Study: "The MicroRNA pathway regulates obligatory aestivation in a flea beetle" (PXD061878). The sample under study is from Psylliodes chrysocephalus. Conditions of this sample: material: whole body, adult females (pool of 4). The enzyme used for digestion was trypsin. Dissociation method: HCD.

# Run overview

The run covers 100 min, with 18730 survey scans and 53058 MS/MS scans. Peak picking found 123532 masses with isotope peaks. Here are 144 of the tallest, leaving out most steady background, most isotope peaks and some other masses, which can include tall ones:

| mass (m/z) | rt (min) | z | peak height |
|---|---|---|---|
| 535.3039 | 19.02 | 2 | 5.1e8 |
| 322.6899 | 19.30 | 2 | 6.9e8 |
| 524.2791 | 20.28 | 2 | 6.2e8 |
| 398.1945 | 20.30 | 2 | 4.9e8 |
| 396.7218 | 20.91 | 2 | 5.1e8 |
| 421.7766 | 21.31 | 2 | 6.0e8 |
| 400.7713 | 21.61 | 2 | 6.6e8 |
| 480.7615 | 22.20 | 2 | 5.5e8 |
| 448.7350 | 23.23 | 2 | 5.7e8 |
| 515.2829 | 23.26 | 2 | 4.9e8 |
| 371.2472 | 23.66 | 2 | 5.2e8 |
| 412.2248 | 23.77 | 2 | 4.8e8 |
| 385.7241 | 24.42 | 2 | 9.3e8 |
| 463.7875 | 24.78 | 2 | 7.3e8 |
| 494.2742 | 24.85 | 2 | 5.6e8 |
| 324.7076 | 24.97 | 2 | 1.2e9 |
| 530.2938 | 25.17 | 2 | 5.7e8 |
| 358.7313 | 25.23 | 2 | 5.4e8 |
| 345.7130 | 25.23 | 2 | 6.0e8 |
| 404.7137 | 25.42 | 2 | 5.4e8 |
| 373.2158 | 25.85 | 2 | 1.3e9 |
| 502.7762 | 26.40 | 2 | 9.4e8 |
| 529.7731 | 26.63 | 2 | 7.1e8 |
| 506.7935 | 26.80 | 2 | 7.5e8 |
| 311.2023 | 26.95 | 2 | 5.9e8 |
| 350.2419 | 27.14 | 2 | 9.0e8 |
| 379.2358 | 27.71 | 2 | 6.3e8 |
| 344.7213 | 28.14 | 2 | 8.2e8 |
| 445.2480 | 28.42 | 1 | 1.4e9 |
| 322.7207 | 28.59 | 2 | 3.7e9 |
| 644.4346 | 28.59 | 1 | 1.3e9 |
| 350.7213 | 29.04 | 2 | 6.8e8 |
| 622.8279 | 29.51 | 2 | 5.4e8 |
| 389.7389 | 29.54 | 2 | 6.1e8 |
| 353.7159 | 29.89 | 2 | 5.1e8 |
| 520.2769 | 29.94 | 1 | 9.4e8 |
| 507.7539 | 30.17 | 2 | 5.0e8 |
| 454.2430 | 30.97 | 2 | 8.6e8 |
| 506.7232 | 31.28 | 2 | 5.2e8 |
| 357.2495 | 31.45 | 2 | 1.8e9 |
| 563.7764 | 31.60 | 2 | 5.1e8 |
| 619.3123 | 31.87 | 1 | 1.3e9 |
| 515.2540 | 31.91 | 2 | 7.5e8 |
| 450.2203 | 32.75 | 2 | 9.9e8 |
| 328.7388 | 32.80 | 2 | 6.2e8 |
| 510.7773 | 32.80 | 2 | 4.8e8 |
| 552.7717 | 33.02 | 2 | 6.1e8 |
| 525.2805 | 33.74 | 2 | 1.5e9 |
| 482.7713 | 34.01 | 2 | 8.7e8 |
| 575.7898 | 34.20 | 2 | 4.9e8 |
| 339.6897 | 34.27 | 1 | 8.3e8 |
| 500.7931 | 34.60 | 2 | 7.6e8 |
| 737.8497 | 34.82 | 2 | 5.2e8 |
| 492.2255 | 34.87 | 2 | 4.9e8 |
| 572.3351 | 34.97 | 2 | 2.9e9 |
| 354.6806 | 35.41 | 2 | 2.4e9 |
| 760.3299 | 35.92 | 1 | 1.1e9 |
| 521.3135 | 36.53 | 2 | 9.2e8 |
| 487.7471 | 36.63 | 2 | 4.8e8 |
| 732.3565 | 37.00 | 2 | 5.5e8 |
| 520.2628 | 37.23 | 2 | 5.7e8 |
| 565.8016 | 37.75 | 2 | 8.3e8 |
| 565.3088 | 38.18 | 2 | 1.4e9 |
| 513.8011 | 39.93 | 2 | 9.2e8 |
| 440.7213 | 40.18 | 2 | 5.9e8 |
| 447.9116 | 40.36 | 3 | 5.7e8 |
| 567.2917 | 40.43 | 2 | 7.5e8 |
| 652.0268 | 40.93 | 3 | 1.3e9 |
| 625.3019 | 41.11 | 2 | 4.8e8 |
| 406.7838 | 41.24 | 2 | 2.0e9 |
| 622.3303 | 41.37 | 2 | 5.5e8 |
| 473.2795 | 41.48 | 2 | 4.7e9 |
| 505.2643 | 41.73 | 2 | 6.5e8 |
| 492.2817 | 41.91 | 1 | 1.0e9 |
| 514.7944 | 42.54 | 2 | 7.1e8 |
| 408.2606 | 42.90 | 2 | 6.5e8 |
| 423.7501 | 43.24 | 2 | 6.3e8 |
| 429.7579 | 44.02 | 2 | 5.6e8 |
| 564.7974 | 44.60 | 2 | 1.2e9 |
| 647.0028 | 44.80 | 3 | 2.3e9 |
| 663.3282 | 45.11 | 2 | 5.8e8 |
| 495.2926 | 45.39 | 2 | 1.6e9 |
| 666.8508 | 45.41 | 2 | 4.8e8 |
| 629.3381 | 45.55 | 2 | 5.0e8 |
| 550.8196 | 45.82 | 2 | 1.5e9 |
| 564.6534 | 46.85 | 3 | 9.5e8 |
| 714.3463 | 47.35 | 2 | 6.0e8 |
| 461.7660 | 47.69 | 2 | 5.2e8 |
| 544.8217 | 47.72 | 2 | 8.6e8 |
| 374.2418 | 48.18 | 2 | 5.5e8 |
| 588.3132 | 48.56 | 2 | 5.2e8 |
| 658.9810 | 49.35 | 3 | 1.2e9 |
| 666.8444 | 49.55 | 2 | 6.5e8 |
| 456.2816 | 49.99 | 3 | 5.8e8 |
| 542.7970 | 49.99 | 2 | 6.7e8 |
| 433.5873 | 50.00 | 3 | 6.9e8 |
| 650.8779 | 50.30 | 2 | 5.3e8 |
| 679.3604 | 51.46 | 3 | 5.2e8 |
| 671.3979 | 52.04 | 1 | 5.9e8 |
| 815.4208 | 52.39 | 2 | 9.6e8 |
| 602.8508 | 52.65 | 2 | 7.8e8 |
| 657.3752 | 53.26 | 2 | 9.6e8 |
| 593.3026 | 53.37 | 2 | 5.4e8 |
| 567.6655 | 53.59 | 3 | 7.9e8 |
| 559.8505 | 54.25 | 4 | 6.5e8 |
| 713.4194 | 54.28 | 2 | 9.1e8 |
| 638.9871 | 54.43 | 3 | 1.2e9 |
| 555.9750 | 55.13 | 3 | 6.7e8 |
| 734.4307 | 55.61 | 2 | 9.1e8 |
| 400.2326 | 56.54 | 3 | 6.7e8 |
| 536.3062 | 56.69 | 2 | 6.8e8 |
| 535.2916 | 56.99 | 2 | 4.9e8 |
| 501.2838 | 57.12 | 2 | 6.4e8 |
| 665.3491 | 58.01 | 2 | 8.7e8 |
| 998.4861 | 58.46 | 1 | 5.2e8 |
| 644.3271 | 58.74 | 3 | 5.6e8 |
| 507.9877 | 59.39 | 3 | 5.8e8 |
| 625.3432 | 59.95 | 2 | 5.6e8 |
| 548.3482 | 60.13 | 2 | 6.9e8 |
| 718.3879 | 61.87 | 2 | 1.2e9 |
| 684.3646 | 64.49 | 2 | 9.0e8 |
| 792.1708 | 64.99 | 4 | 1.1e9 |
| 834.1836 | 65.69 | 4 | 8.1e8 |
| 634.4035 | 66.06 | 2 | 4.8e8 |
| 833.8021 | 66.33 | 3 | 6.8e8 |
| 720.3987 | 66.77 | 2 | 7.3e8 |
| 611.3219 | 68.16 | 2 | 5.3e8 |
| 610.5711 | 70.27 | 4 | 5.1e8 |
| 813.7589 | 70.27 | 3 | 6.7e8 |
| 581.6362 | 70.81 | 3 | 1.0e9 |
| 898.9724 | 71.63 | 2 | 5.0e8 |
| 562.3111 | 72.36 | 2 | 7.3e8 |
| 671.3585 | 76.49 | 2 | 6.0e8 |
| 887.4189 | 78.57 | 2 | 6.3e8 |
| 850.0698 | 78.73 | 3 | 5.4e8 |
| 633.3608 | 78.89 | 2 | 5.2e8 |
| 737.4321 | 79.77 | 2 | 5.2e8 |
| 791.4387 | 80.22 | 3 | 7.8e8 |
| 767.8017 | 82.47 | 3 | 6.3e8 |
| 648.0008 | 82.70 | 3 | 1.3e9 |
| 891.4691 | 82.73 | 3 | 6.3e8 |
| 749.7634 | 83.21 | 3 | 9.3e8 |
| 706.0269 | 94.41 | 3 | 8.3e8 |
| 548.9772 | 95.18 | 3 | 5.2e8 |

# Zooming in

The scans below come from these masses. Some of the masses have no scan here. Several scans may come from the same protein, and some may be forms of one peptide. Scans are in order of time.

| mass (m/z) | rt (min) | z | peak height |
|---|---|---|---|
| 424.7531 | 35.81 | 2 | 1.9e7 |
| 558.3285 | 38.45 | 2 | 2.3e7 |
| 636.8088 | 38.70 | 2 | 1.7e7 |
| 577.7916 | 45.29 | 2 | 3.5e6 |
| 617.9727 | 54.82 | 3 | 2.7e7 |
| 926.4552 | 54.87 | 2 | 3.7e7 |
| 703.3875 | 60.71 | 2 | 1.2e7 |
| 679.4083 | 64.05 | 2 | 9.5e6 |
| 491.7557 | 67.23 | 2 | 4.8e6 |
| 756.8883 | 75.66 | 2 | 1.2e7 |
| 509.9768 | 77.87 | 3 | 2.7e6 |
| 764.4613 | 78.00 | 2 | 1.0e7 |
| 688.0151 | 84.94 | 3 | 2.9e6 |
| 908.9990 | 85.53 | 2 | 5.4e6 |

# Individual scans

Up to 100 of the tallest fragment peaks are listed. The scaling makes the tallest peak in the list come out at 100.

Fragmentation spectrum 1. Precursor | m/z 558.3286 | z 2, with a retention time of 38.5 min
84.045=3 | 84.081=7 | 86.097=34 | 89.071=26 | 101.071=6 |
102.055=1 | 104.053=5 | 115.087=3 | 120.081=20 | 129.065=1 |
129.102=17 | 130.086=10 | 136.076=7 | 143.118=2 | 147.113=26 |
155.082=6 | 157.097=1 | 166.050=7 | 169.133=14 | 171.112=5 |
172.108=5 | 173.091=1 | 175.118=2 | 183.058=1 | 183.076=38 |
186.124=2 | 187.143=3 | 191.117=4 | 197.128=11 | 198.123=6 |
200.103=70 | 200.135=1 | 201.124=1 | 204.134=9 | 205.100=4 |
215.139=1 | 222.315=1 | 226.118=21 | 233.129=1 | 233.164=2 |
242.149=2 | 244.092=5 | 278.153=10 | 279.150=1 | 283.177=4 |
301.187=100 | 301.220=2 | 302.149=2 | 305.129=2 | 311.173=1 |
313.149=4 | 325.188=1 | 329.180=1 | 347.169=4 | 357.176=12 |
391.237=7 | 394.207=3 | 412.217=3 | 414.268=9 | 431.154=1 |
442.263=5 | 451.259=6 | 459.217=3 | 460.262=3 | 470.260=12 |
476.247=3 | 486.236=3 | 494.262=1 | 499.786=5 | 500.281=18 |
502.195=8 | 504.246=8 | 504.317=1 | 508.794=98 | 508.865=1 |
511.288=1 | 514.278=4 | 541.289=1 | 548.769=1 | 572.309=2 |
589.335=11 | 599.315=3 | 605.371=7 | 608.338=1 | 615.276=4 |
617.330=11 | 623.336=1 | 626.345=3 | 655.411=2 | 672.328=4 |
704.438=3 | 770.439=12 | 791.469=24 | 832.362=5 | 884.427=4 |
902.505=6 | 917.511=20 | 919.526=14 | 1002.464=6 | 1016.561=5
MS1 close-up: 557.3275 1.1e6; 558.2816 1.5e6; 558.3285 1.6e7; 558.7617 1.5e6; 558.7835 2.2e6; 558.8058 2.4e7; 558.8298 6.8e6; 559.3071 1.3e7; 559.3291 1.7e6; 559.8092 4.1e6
Best hit: VPQSVTILMK
Estimated probability: 99%
Lower-ranked matches: nothing close
Annotation: {"y(1)": 147.113, "y(2)": 278.153, "y(3)": 391.237, "y(4)": 504.317, "y(5)": 605.371, "y(6)": 704.438, "y(7)": 791.469, "y(8)": 919.526, "y(8)^2": 460.262, "y(9)^2": 508.794, "b(2)": 197.128, "b(3)": 325.188, "b(4)": 412.217, "b(5)": 511.288, "y(1)-18": 129.102, "y(1)-17": 130.086, "y(8)-17": 902.505, "y(8)-18^2": 451.259, "y(9)-18^2": 499.786, "y(9)-17^2": 500.281, "b(4)-18": 394.207, "b(5)-17": 494.262, "a(2)": 169.133, "internal-PQS": 313.149, "imm Q-17": 84.045, "imm K-17": 84.081, "imm L/I": 86.097, "imm Q": 101.071, "imm M": 104.053}

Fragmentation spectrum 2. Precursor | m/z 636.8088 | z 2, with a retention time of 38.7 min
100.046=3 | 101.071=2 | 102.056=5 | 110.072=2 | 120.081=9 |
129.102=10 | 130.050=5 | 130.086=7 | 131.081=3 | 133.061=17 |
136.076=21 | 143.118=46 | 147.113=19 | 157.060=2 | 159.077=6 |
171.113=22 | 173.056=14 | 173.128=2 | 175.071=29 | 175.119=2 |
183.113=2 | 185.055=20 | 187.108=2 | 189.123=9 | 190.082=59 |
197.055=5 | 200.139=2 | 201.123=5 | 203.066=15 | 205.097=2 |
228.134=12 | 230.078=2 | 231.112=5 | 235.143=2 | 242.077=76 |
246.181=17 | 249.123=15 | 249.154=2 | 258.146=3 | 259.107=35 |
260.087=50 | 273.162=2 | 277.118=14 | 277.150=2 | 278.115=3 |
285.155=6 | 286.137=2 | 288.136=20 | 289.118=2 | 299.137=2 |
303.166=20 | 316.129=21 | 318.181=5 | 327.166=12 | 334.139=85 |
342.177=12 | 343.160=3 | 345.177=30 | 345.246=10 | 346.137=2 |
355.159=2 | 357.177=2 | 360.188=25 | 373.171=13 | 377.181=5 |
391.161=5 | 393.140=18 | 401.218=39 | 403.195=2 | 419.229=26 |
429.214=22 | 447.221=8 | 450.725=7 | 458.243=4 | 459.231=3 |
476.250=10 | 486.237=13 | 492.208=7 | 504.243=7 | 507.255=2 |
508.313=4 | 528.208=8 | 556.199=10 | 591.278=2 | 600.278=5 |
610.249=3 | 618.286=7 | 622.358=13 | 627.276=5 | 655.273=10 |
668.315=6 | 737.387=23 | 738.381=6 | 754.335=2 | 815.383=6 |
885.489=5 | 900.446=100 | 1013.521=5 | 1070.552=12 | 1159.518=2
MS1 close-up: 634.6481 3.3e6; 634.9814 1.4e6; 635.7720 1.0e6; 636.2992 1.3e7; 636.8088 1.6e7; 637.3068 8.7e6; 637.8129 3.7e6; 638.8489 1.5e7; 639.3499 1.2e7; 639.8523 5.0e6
Best hit: DSGIYDNYVVK
Estimated probability: 99%
Lower-ranked matches: nothing close
Annotation: {"y(1)": 147.113, "y(2)": 246.181, "y(3)": 345.246, "y(4)": 508.313, "y(5)": 622.358, "y(6)": 737.387, "y(7)": 900.446, "y(7)^2": 450.725, "y(8)": 1013.521, "y(9)": 1070.552, "b(2)": 203.066, "b(3)": 260.087, "b(4)": 373.171, "y(1)-18": 129.102, "y(1)-17": 130.086, "y(5)-17^2": 303.166, "y(6)-18^2": 360.188, "b(2)-18": 185.055, "b(3)-18": 242.077, "b(4)-18": 355.159, "a(2)": 175.071, "a(4)": 345.177, "internal-SGI": 258.146, "internal-NYV": 377.181, "internal-YDN": 393.140, "internal-NYVV": 476.250, "internal-DNYV": 492.208, "imm Y": 136.076}

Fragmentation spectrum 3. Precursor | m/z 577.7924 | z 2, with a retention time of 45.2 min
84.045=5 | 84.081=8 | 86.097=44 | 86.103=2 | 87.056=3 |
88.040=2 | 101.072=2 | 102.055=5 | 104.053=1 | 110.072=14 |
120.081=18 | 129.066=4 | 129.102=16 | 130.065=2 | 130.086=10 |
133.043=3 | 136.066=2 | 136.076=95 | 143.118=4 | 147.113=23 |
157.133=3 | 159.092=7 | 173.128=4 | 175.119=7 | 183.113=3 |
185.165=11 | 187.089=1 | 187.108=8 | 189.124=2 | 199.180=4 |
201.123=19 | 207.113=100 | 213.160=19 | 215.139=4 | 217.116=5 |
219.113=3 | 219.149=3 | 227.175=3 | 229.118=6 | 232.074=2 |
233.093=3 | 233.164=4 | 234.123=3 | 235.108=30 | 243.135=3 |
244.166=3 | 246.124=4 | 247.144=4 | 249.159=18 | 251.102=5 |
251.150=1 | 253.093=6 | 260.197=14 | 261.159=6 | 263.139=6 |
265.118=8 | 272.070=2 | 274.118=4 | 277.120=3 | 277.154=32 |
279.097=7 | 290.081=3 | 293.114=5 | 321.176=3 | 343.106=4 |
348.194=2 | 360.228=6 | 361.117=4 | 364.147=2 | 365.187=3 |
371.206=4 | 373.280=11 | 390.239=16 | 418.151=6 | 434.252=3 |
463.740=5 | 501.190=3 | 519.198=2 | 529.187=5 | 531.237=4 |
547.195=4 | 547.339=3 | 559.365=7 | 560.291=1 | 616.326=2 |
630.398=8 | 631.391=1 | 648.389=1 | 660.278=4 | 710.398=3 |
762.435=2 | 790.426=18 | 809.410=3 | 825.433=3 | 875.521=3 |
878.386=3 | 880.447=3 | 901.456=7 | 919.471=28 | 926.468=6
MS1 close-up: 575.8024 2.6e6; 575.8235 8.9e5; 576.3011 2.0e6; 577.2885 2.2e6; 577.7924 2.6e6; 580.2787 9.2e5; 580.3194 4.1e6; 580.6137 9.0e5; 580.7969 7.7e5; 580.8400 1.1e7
Best hit: AYEC(+57.02)AWLLK isolated at M+1
Estimated probability: 99%
Lower-ranked matches: nothing close
Annotation: {"y(1)": 147.113, "y(2)": 260.197, "y(3)": 373.280, "y(4)": 559.365, "y(5)": 630.398, "y(6)": 790.426, "y(7)": 919.471, "b(2)": 235.108, "b(3)": 364.147, "y(1)-18": 129.102, "y(1)-17": 130.086, "y(7)-18": 901.456, "a(2)": 207.113, "internal-LL-28": 199.180, "internal-LL": 227.175, "internal-C(+57.02)A": 232.074, "internal-YE-28": 265.118, "internal-EC(+57.02)-18": 272.070, "internal-EC(+57.02)": 290.081, "internal-YE": 293.114, "internal-EC(+57.02)A-18": 343.106, "internal-EC(+57.02)A": 361.117, "internal-AWL": 371.206, "internal-C(+57.02)AWL": 531.237, "internal-EC(+57.02)AW": 547.195, "imm E-18": 84.045, "imm K-17": 84.081, "imm L/I": 86.097, "imm E": 102.055, "imm C(cam)": 133.043, "imm Y": 136.076, "imm W": 159.092}

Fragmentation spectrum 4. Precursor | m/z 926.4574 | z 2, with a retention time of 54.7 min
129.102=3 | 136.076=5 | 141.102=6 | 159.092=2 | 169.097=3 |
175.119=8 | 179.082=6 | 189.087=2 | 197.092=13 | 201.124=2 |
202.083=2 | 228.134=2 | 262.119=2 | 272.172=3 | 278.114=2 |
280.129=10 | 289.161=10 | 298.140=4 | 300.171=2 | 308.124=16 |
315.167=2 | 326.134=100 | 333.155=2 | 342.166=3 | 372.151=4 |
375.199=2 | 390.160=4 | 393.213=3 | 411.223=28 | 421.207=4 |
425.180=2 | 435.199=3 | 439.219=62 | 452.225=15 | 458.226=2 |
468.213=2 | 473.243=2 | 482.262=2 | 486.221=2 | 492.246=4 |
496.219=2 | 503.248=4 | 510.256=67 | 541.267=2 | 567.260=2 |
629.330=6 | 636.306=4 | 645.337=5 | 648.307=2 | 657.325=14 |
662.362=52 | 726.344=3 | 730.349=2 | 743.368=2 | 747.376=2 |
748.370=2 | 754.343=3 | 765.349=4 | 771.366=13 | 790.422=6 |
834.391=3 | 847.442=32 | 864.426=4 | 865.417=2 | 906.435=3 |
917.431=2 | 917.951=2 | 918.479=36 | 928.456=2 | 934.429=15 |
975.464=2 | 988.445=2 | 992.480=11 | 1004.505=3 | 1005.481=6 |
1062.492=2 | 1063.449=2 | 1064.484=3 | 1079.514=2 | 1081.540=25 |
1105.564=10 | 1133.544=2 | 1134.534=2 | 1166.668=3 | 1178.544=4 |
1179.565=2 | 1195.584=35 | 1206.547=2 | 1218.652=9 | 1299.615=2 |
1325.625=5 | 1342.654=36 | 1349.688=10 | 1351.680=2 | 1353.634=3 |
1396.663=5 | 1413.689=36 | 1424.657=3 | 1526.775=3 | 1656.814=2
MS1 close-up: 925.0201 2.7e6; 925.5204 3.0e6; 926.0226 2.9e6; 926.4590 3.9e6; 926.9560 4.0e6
Best hit: STSNIMLIQVEYNSPR
Estimated probability: 90%
Lower-ranked matches: nothing close
Annotation: {"y(1)": 175.119, "y(2)": 272.172, "y(4)": 473.243, "y(5)": 636.306, "y(6)": 765.349, "y(7)": 864.426, "y(8)": 992.480, "y(9)": 1105.564, "y(10)": 1218.652, "y(11)": 1349.688, "b(2)": 189.087, "b(4)": 390.160, "b(5)": 503.248, "b(7)": 747.376, "y(8)-17": 975.464, "b(4)-18": 372.151, "b(5)-17": 486.221, "b(7)-17": 730.349, "precursor-17^2": 917.951, "imm Y": 136.076}

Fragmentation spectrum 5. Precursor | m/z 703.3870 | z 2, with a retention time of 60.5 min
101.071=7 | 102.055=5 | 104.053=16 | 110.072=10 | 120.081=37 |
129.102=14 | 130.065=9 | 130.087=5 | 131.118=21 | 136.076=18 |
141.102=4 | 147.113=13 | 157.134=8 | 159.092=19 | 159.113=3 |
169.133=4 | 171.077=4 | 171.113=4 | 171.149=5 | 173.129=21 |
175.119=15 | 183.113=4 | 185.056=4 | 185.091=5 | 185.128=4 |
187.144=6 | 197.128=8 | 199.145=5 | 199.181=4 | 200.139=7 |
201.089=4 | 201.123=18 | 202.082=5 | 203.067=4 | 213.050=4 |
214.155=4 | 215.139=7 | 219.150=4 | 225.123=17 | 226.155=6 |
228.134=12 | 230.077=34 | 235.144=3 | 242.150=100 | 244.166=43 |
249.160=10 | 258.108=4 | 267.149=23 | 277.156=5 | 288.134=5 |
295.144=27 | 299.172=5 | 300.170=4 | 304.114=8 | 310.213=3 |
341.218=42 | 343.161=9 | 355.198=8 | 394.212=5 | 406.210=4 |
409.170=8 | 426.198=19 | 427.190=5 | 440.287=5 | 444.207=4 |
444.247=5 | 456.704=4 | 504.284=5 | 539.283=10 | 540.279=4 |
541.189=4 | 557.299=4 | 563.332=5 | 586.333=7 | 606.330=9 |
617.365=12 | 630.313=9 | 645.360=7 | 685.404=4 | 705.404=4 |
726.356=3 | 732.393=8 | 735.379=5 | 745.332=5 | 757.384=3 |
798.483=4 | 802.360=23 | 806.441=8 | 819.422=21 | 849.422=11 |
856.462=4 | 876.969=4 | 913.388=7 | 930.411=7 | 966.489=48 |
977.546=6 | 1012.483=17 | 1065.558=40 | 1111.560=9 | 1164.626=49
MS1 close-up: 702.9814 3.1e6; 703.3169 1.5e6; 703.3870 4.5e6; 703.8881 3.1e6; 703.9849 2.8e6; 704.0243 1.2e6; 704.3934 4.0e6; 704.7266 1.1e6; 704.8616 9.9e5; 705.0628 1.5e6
Best hit: LQVVFSDISLER
Estimated probability: 99%
Lower-ranked matches: nothing close
Annotation: {"y(1)": 175.119, "y(5)": 617.365, "y(6)": 732.393, "y(7)": 819.422, "y(8)": 966.489, "y(9)": 1065.558, "y(10)": 1164.626, "b(2)": 242.150, "b(3)": 341.218, "b(4)": 440.287, "b(2)-17": 225.123, "a(2)": 214.155, "imm Q": 101.071, "imm E": 102.055, "imm F": 120.081}
Probably co-isolated: FFVYNGDLQFR (2+, m/z 703.35): b(2) 295.144, b(3) 394.212, y(4) 563.332, y(6) 735.379, y(7) 849.422, y(8) 1012.483, y(9) 1111.560

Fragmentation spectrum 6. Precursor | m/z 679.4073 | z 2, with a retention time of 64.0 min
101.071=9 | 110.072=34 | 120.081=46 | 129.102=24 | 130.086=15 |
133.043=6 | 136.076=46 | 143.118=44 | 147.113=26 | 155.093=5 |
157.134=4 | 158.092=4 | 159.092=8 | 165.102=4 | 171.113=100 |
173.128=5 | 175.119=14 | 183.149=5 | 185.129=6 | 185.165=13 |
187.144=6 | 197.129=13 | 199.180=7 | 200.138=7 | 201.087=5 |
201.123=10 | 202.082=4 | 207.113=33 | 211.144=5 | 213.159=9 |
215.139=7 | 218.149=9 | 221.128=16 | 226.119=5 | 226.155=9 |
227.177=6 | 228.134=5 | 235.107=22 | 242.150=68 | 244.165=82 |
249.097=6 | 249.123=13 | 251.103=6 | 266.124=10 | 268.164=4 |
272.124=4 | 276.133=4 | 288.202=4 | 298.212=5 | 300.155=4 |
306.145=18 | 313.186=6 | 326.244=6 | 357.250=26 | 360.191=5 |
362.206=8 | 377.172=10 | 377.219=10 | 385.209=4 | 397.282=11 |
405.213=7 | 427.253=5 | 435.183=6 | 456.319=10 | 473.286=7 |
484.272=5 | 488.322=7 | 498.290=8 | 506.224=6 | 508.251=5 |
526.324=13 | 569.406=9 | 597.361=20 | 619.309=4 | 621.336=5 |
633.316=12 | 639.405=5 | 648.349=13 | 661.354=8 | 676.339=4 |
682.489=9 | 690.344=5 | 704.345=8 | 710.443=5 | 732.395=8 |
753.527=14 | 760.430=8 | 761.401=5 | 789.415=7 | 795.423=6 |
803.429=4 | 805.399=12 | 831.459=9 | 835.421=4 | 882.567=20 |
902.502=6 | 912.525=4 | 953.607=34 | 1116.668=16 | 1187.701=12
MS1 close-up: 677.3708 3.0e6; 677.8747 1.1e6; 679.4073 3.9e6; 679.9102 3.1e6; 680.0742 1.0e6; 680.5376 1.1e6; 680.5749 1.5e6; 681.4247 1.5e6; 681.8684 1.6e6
Best hit: VAAYAEALLVIPK
Estimated probability: 99%
Lower-ranked matches: nothing close
Annotation: {"y(1)": 147.113, "y(2)": 244.165, "y(3)": 357.250, "y(4)": 456.319, "y(5)": 569.406, "y(6)": 682.489, "y(7)": 753.527, "y(8)": 882.567, "y(9)": 953.607, "y(10)": 1116.668, "y(11)": 1187.701, "b(2)": 171.113, "b(3)": 242.150, "b(4)": 405.213, "b(7)": 676.339, "b(8)": 789.415, "b(9)": 902.502, "y(1)-18": 129.102, "y(1)-17": 130.086, "y(2)-18": 226.155, "a(2)": 143.118, "a(4)": 377.219, "internal-AL-28": 157.134, "internal-IP-28": 183.149, "internal-AL": 185.129, "internal-LV-28": 185.165, "internal-LL-28": 199.180, "internal-AE": 201.087, "internal-AY-28": 207.113, "internal-IP": 211.144, "internal-LV": 213.159, "internal-LL": 227.177, "internal-AY": 235.107, "internal-AEA": 272.124, "internal-ALL": 298.212, "internal-AAY": 306.145, "internal-LLV": 326.244, "internal-AEAL": 385.209, "internal-ALLV": 397.282, "internal-EALL": 427.253, "imm Y": 136.076}

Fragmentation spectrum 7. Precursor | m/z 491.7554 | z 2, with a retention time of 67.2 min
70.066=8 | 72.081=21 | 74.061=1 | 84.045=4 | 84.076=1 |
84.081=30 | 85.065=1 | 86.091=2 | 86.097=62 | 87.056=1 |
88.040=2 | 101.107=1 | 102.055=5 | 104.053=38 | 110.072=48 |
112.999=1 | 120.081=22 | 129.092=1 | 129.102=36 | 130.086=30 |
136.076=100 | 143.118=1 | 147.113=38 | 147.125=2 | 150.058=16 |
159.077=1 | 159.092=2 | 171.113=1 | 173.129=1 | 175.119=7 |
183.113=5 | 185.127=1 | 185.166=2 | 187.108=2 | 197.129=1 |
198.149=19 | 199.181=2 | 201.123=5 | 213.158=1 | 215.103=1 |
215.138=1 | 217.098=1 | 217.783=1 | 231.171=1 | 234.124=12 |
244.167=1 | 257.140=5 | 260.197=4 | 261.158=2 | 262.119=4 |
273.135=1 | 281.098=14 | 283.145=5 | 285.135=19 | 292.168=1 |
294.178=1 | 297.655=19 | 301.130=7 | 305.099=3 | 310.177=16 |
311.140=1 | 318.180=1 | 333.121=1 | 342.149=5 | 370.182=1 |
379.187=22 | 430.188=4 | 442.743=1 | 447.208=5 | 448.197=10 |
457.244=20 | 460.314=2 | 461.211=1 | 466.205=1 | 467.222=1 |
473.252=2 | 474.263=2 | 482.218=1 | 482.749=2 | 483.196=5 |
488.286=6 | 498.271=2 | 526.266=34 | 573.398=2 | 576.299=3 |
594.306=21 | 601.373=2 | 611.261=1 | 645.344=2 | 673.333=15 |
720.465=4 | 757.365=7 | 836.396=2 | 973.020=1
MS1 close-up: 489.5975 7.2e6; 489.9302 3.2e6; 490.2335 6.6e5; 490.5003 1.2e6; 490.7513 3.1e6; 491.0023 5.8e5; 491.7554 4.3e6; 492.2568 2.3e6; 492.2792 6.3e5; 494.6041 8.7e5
Best hit: no confident match

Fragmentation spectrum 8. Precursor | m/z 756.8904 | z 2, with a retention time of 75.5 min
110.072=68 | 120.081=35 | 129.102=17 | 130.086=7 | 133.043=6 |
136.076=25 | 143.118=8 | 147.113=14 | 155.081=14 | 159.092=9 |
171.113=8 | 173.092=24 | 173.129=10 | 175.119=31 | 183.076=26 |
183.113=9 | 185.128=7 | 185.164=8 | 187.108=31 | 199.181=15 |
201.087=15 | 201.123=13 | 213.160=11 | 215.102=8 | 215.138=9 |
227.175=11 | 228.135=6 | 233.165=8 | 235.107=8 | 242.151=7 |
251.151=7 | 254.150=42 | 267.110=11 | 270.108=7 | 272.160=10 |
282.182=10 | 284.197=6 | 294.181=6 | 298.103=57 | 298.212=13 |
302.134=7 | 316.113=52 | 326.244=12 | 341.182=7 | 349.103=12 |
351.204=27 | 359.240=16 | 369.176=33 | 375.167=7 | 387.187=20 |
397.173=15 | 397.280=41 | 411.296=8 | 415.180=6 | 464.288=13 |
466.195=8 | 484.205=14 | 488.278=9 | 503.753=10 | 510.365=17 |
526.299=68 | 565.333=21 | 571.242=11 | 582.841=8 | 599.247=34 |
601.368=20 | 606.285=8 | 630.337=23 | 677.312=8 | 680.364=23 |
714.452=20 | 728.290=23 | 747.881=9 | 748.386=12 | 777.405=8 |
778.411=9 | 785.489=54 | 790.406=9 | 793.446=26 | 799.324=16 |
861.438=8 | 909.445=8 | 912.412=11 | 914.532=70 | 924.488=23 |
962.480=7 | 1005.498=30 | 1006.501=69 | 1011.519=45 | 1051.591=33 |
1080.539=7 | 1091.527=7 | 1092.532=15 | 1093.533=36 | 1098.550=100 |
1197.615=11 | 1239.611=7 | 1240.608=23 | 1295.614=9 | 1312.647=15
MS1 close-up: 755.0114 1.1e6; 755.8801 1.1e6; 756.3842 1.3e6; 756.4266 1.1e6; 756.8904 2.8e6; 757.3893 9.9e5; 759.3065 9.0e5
Best hit: GTIFSPMFPNPFR isolated at M+2
Estimated probability: 75%
Lower-ranked matches: nothing close
Annotation: {"y(1)": 175.119, "y(5)": 630.337, "y(6)": 777.405, "y(8)": 1005.498, "b(3)": 272.160, "b(3)-18": 254.150, "imm F": 120.081, "y(6) 13C": 778.411, "y(8) 13C": 1006.501}

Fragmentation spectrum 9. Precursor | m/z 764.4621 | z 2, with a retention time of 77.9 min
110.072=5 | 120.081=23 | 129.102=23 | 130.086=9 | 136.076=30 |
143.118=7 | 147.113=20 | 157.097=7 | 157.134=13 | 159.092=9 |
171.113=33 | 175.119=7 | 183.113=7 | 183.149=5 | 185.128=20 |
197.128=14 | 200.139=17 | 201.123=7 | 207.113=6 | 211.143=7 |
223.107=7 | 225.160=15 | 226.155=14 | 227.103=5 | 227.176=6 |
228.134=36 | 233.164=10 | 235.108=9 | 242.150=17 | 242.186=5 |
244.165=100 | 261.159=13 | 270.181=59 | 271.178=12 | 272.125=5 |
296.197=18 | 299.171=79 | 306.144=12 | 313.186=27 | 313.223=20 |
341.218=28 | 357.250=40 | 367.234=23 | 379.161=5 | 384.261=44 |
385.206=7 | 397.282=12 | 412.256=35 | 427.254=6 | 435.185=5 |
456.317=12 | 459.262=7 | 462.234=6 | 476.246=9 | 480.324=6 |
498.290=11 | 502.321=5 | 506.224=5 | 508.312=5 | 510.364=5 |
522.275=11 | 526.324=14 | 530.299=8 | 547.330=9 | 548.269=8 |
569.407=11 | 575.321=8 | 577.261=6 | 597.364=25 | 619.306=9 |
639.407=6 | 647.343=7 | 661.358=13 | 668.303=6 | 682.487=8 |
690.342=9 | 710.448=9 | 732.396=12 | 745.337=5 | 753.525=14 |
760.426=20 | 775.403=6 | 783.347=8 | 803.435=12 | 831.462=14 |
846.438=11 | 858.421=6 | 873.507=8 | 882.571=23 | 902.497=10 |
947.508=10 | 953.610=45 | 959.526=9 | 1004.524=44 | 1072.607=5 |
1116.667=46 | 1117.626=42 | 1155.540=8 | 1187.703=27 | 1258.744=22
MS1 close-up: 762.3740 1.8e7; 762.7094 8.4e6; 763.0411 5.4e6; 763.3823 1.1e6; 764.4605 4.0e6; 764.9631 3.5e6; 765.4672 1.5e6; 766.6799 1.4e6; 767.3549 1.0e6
Compared with scan 6, the neutral mass is about 170.11 Da heavier. The peaks in common include scan 6's y(4), y(5), y(6), y(7), y(8), y(9), y(10) and y(11). Shifted by that mass: scan 6's b(2) to 341.218 (b(4) here), b(3) to 412.256 (b(5) here), b(4) to 575.321 (b(6) here), b(7) to 846.438 (b(9) here), b(8) to 959.526 (b(10) here).
Best hit: LGVAAYAEALLVIPK
Estimated probability: 99%
Lower-ranked matches: nothing close
Annotation: {"y(1)": 147.113, "y(2)": 244.165, "y(3)": 357.250, "y(4)": 456.317, "y(5)": 569.407, "y(6)": 682.487, "y(7)": 753.525, "y(8)": 882.571, "y(9)": 953.610, "y(10)": 1116.667, "y(11)": 1187.703, "y(12)": 1258.744, "b(2)": 171.113, "b(3)": 270.181, "b(4)": 341.218, "b(5)": 412.256, "b(6)": 575.321, "b(8)": 775.403, "b(9)": 846.438, "b(10)": 959.526, "b(11)": 1072.607, "y(1)-18": 129.102, "y(1)-17": 130.086, "y(2)-18": 226.155, "a(2)": 143.118, "a(3)": 242.186, "a(4)": 313.223, "a(5)": 384.261, "internal-GVA": 228.134, "internal-VAA": 242.150, "internal-AEA": 272.125, "internal-GVAA": 299.171, "internal-AAY": 306.144, "internal-AEAL": 385.206, "internal-ALLV": 397.282, "internal-EALL": 427.254, "internal-AYAE": 435.185, "imm Y": 136.076}

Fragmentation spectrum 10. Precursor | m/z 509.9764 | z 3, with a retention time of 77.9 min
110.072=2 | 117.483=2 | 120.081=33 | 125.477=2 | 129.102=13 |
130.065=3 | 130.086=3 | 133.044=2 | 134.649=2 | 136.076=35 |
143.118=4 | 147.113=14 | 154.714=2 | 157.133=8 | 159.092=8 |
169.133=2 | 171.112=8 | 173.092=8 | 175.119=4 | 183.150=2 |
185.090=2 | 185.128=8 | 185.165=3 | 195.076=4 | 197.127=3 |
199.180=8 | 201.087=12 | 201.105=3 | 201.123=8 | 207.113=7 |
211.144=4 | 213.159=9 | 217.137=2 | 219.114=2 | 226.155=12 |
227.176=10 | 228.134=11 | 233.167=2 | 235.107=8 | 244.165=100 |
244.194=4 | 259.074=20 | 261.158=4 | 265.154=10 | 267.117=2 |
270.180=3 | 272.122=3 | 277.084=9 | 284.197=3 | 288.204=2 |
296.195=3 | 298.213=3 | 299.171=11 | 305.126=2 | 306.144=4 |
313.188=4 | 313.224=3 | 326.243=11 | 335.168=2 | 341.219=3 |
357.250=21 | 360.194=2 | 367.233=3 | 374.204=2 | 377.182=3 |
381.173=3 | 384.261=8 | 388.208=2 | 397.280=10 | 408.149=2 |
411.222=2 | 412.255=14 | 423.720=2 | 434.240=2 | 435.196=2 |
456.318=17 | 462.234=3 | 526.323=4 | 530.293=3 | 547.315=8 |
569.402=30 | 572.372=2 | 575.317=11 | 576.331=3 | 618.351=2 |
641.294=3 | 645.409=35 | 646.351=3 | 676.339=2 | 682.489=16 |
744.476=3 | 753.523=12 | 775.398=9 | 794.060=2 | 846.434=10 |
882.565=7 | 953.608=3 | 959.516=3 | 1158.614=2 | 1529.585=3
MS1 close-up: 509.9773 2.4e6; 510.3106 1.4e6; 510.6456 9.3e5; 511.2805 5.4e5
The same neutral mass as scan 9, in a different charge state and at about the same time. Shared peaks include that scan's y(2), y(3), y(4), y(5), y(6), y(7), y(8) and y(9).
Best hit: LGVAAYAEALLVIPK
Estimated probability: 99%
Lower-ranked matches: nothing close
Annotation: {"y(1)": 147.113, "y(2)": 244.165, "y(3)": 357.250, "y(4)": 456.318, "y(5)": 569.402, "y(6)": 682.489, "y(7)": 753.523, "y(8)": 882.565, "y(9)": 953.608, "b(2)": 171.112, "b(3)": 270.180, "b(4)": 341.219, "b(5)": 412.255, "b(6)": 575.317, "b(7)": 646.351, "b(8)": 775.398, "b(9)": 846.434, "b(10)": 959.516, "y(1)-18": 129.102, "y(1)-17": 130.086, "y(2)-18": 226.155, "a(2)": 143.118, "a(4)": 313.224, "a(5)": 384.261, "internal-AL-28": 157.133, "internal-AE-28": 173.092, "internal-IP-28": 183.150, "internal-AL": 185.128, "internal-LV-28": 185.165, "internal-LL-28": 199.180, "internal-AE": 201.087, "internal-AY-28": 207.113, "internal-IP": 211.144, "internal-LV": 213.159, "internal-LL": 227.176, "internal-GVA": 228.134, "internal-AY": 235.107, "internal-AEA": 272.122, "internal-ALL": 298.213, "internal-GVAA": 299.171, "internal-AAY": 306.144, "internal-LLV": 326.243, "internal-AAYA": 377.182, "internal-ALLV": 397.280, "imm Y": 136.076}

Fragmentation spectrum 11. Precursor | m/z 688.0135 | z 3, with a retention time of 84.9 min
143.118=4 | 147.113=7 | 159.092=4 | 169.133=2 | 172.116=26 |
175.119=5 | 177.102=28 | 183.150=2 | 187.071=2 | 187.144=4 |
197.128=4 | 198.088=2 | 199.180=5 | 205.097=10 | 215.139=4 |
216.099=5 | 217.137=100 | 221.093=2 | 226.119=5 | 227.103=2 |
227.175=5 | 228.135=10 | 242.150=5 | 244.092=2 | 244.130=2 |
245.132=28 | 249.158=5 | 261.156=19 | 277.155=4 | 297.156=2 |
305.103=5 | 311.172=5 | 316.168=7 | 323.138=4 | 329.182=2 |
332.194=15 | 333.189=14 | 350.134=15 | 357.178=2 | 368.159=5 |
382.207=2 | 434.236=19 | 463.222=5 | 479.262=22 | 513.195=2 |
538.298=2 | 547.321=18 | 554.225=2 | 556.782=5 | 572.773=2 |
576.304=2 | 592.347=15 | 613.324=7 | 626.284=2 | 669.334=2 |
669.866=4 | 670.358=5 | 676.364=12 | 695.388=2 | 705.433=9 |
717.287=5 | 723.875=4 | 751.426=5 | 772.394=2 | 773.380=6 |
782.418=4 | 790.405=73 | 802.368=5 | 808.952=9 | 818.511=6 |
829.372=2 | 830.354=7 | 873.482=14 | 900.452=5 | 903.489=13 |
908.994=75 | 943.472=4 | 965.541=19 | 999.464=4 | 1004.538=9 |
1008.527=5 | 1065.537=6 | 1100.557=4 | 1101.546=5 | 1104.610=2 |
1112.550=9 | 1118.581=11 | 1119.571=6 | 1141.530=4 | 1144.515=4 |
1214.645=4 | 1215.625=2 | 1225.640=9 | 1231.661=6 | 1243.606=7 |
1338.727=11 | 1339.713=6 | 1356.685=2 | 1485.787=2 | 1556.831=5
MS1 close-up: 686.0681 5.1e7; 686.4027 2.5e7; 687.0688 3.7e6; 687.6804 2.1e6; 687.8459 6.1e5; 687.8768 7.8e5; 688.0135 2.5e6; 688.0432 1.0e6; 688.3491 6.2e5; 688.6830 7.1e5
Best hit: GFYGEYILNTINELTGTR isolated at M+1
Estimated probability: 99%
Lower-ranked matches: nothing close
Annotation: {"y(1)": 175.119, "y(3)": 333.189, "y(4)": 434.236, "y(5)": 547.321, "y(6)": 676.364, "y(7)": 790.405, "y(8)": 903.489, "y(9)": 1004.538, "y(10)": 1118.581, "y(11)": 1231.661, "b(2)": 205.097, "b(3)": 368.159, "b(5)": 554.225, "b(6)": 717.287, "y(7)-18": 772.394, "y(7)-17": 773.380, "y(10)-17": 1101.546, "y(11)-17": 1214.645, "b(10)-17": 1141.530, "a(2)": 177.102, "internal-LNT-18": 311.172, "internal-LNT": 329.182, "internal-YGE": 350.134, "internal-INE": 357.178, "internal-GEYI": 463.222, "internal-YGEY": 513.195}

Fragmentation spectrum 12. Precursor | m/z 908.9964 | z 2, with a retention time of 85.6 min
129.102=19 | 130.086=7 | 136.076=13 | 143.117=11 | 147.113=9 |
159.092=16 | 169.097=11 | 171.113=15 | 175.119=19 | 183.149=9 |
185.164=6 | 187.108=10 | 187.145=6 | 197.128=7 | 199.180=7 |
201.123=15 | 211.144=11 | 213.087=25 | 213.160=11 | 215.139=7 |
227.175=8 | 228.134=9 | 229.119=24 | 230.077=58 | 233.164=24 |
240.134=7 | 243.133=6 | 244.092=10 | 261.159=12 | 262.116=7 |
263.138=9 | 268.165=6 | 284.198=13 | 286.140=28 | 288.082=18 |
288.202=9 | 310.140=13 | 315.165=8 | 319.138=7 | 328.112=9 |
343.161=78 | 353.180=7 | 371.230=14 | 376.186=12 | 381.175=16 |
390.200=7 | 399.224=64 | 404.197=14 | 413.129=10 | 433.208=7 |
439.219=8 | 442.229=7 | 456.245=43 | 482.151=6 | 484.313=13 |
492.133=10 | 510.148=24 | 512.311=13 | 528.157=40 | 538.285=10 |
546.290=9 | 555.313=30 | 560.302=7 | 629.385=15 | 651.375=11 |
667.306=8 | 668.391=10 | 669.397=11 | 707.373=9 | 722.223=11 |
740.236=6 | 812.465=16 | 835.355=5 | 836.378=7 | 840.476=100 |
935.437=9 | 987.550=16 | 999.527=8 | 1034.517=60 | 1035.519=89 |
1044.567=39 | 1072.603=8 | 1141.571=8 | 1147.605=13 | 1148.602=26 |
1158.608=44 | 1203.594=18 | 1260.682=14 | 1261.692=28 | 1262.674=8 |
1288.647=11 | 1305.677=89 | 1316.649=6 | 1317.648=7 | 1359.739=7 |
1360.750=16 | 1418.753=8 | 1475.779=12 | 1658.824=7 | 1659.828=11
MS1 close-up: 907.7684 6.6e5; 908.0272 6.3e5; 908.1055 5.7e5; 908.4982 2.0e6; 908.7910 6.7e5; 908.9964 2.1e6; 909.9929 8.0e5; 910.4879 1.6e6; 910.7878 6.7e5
Best hit: IDIGIFNGFPNPMLLR
Estimated probability: 99%
Lower-ranked matches: nothing close
Annotation: {"y(1)": 175.119, "y(2)": 288.202, "y(5)": 629.385, "y(7)": 840.476, "y(8)": 987.550, "y(9)": 1044.567, "y(10)": 1158.608, "y(11)": 1305.677, "y(12)": 1418.753, "y(13)": 1475.779, "b(2)": 229.119, "b(4)": 399.224, "b(5)": 512.311, "y(11)-17": 1288.647, "a(2)": 201.123, "a(4)": 371.230, "a(5)": 484.313, "internal-IGI": 284.198, "internal-DIG": 286.140, "internal-FNG": 319.138}

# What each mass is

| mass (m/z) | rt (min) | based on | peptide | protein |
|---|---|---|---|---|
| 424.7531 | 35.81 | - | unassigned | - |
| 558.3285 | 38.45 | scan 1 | VPQSVTILMK | Chaperonin (A0A9P0D070) |
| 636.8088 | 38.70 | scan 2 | DSGIYDNYVVK | Chaperonin (A0A9P0D070) |
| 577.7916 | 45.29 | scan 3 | AYEC(+57.02)AWLLK isolated at M+1 | Cubilin (A0A9P0G9V9) |
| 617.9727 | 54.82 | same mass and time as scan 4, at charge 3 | STSNIMLIQVEYNSPR | Cubilin (A0A9P0G9V9) |
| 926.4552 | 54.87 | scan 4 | STSNIMLIQVEYNSPR | Cubilin (A0A9P0G9V9) |
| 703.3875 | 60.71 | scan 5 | LQVVFSDISLER | Cubilin (A0A9P0G9V9) |
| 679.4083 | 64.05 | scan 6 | VAAYAEALLVIPK | Chaperonin (A0A9P0D070) |
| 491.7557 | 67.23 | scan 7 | unassigned | - |
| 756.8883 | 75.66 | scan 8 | GTIFSPMFPNPFR isolated at M+2 (uncertain) | Cubilin (A0A9P0G9V9), if the peptide is right |
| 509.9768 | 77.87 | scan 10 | LGVAAYAEALLVIPK | Chaperonin (A0A9P0D070) |
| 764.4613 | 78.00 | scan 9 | LGVAAYAEALLVIPK | Chaperonin (A0A9P0D070) |
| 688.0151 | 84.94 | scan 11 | GFYGEYILNTINELTGTR isolated at M+1 | Cubilin (A0A9P0G9V9) |
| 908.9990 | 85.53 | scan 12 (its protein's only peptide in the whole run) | IDIGIFNGFPNPMLLR | Uncharacterized protein (A0A9P0D2M5) (rests on one peptide) |

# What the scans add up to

- Scans 1, 2, 6, 9 and 10: 4 peptides of Chaperonin (PSYICH_LOCUS12621, A0A9P0D070). These scans cover residues 367-376, 434-448 and 490-500 of its 530 residues.
- Scans 3, 4, 5 and 11: 4 peptides of Cubilin (PSYICH_LOCUS4490, A0A9P0G9V9). These scans cover residues 1249-1260, 1899-1916, 1997-2012 and 2782-2790 of its 3737 residues. Scan 8 may belong here too.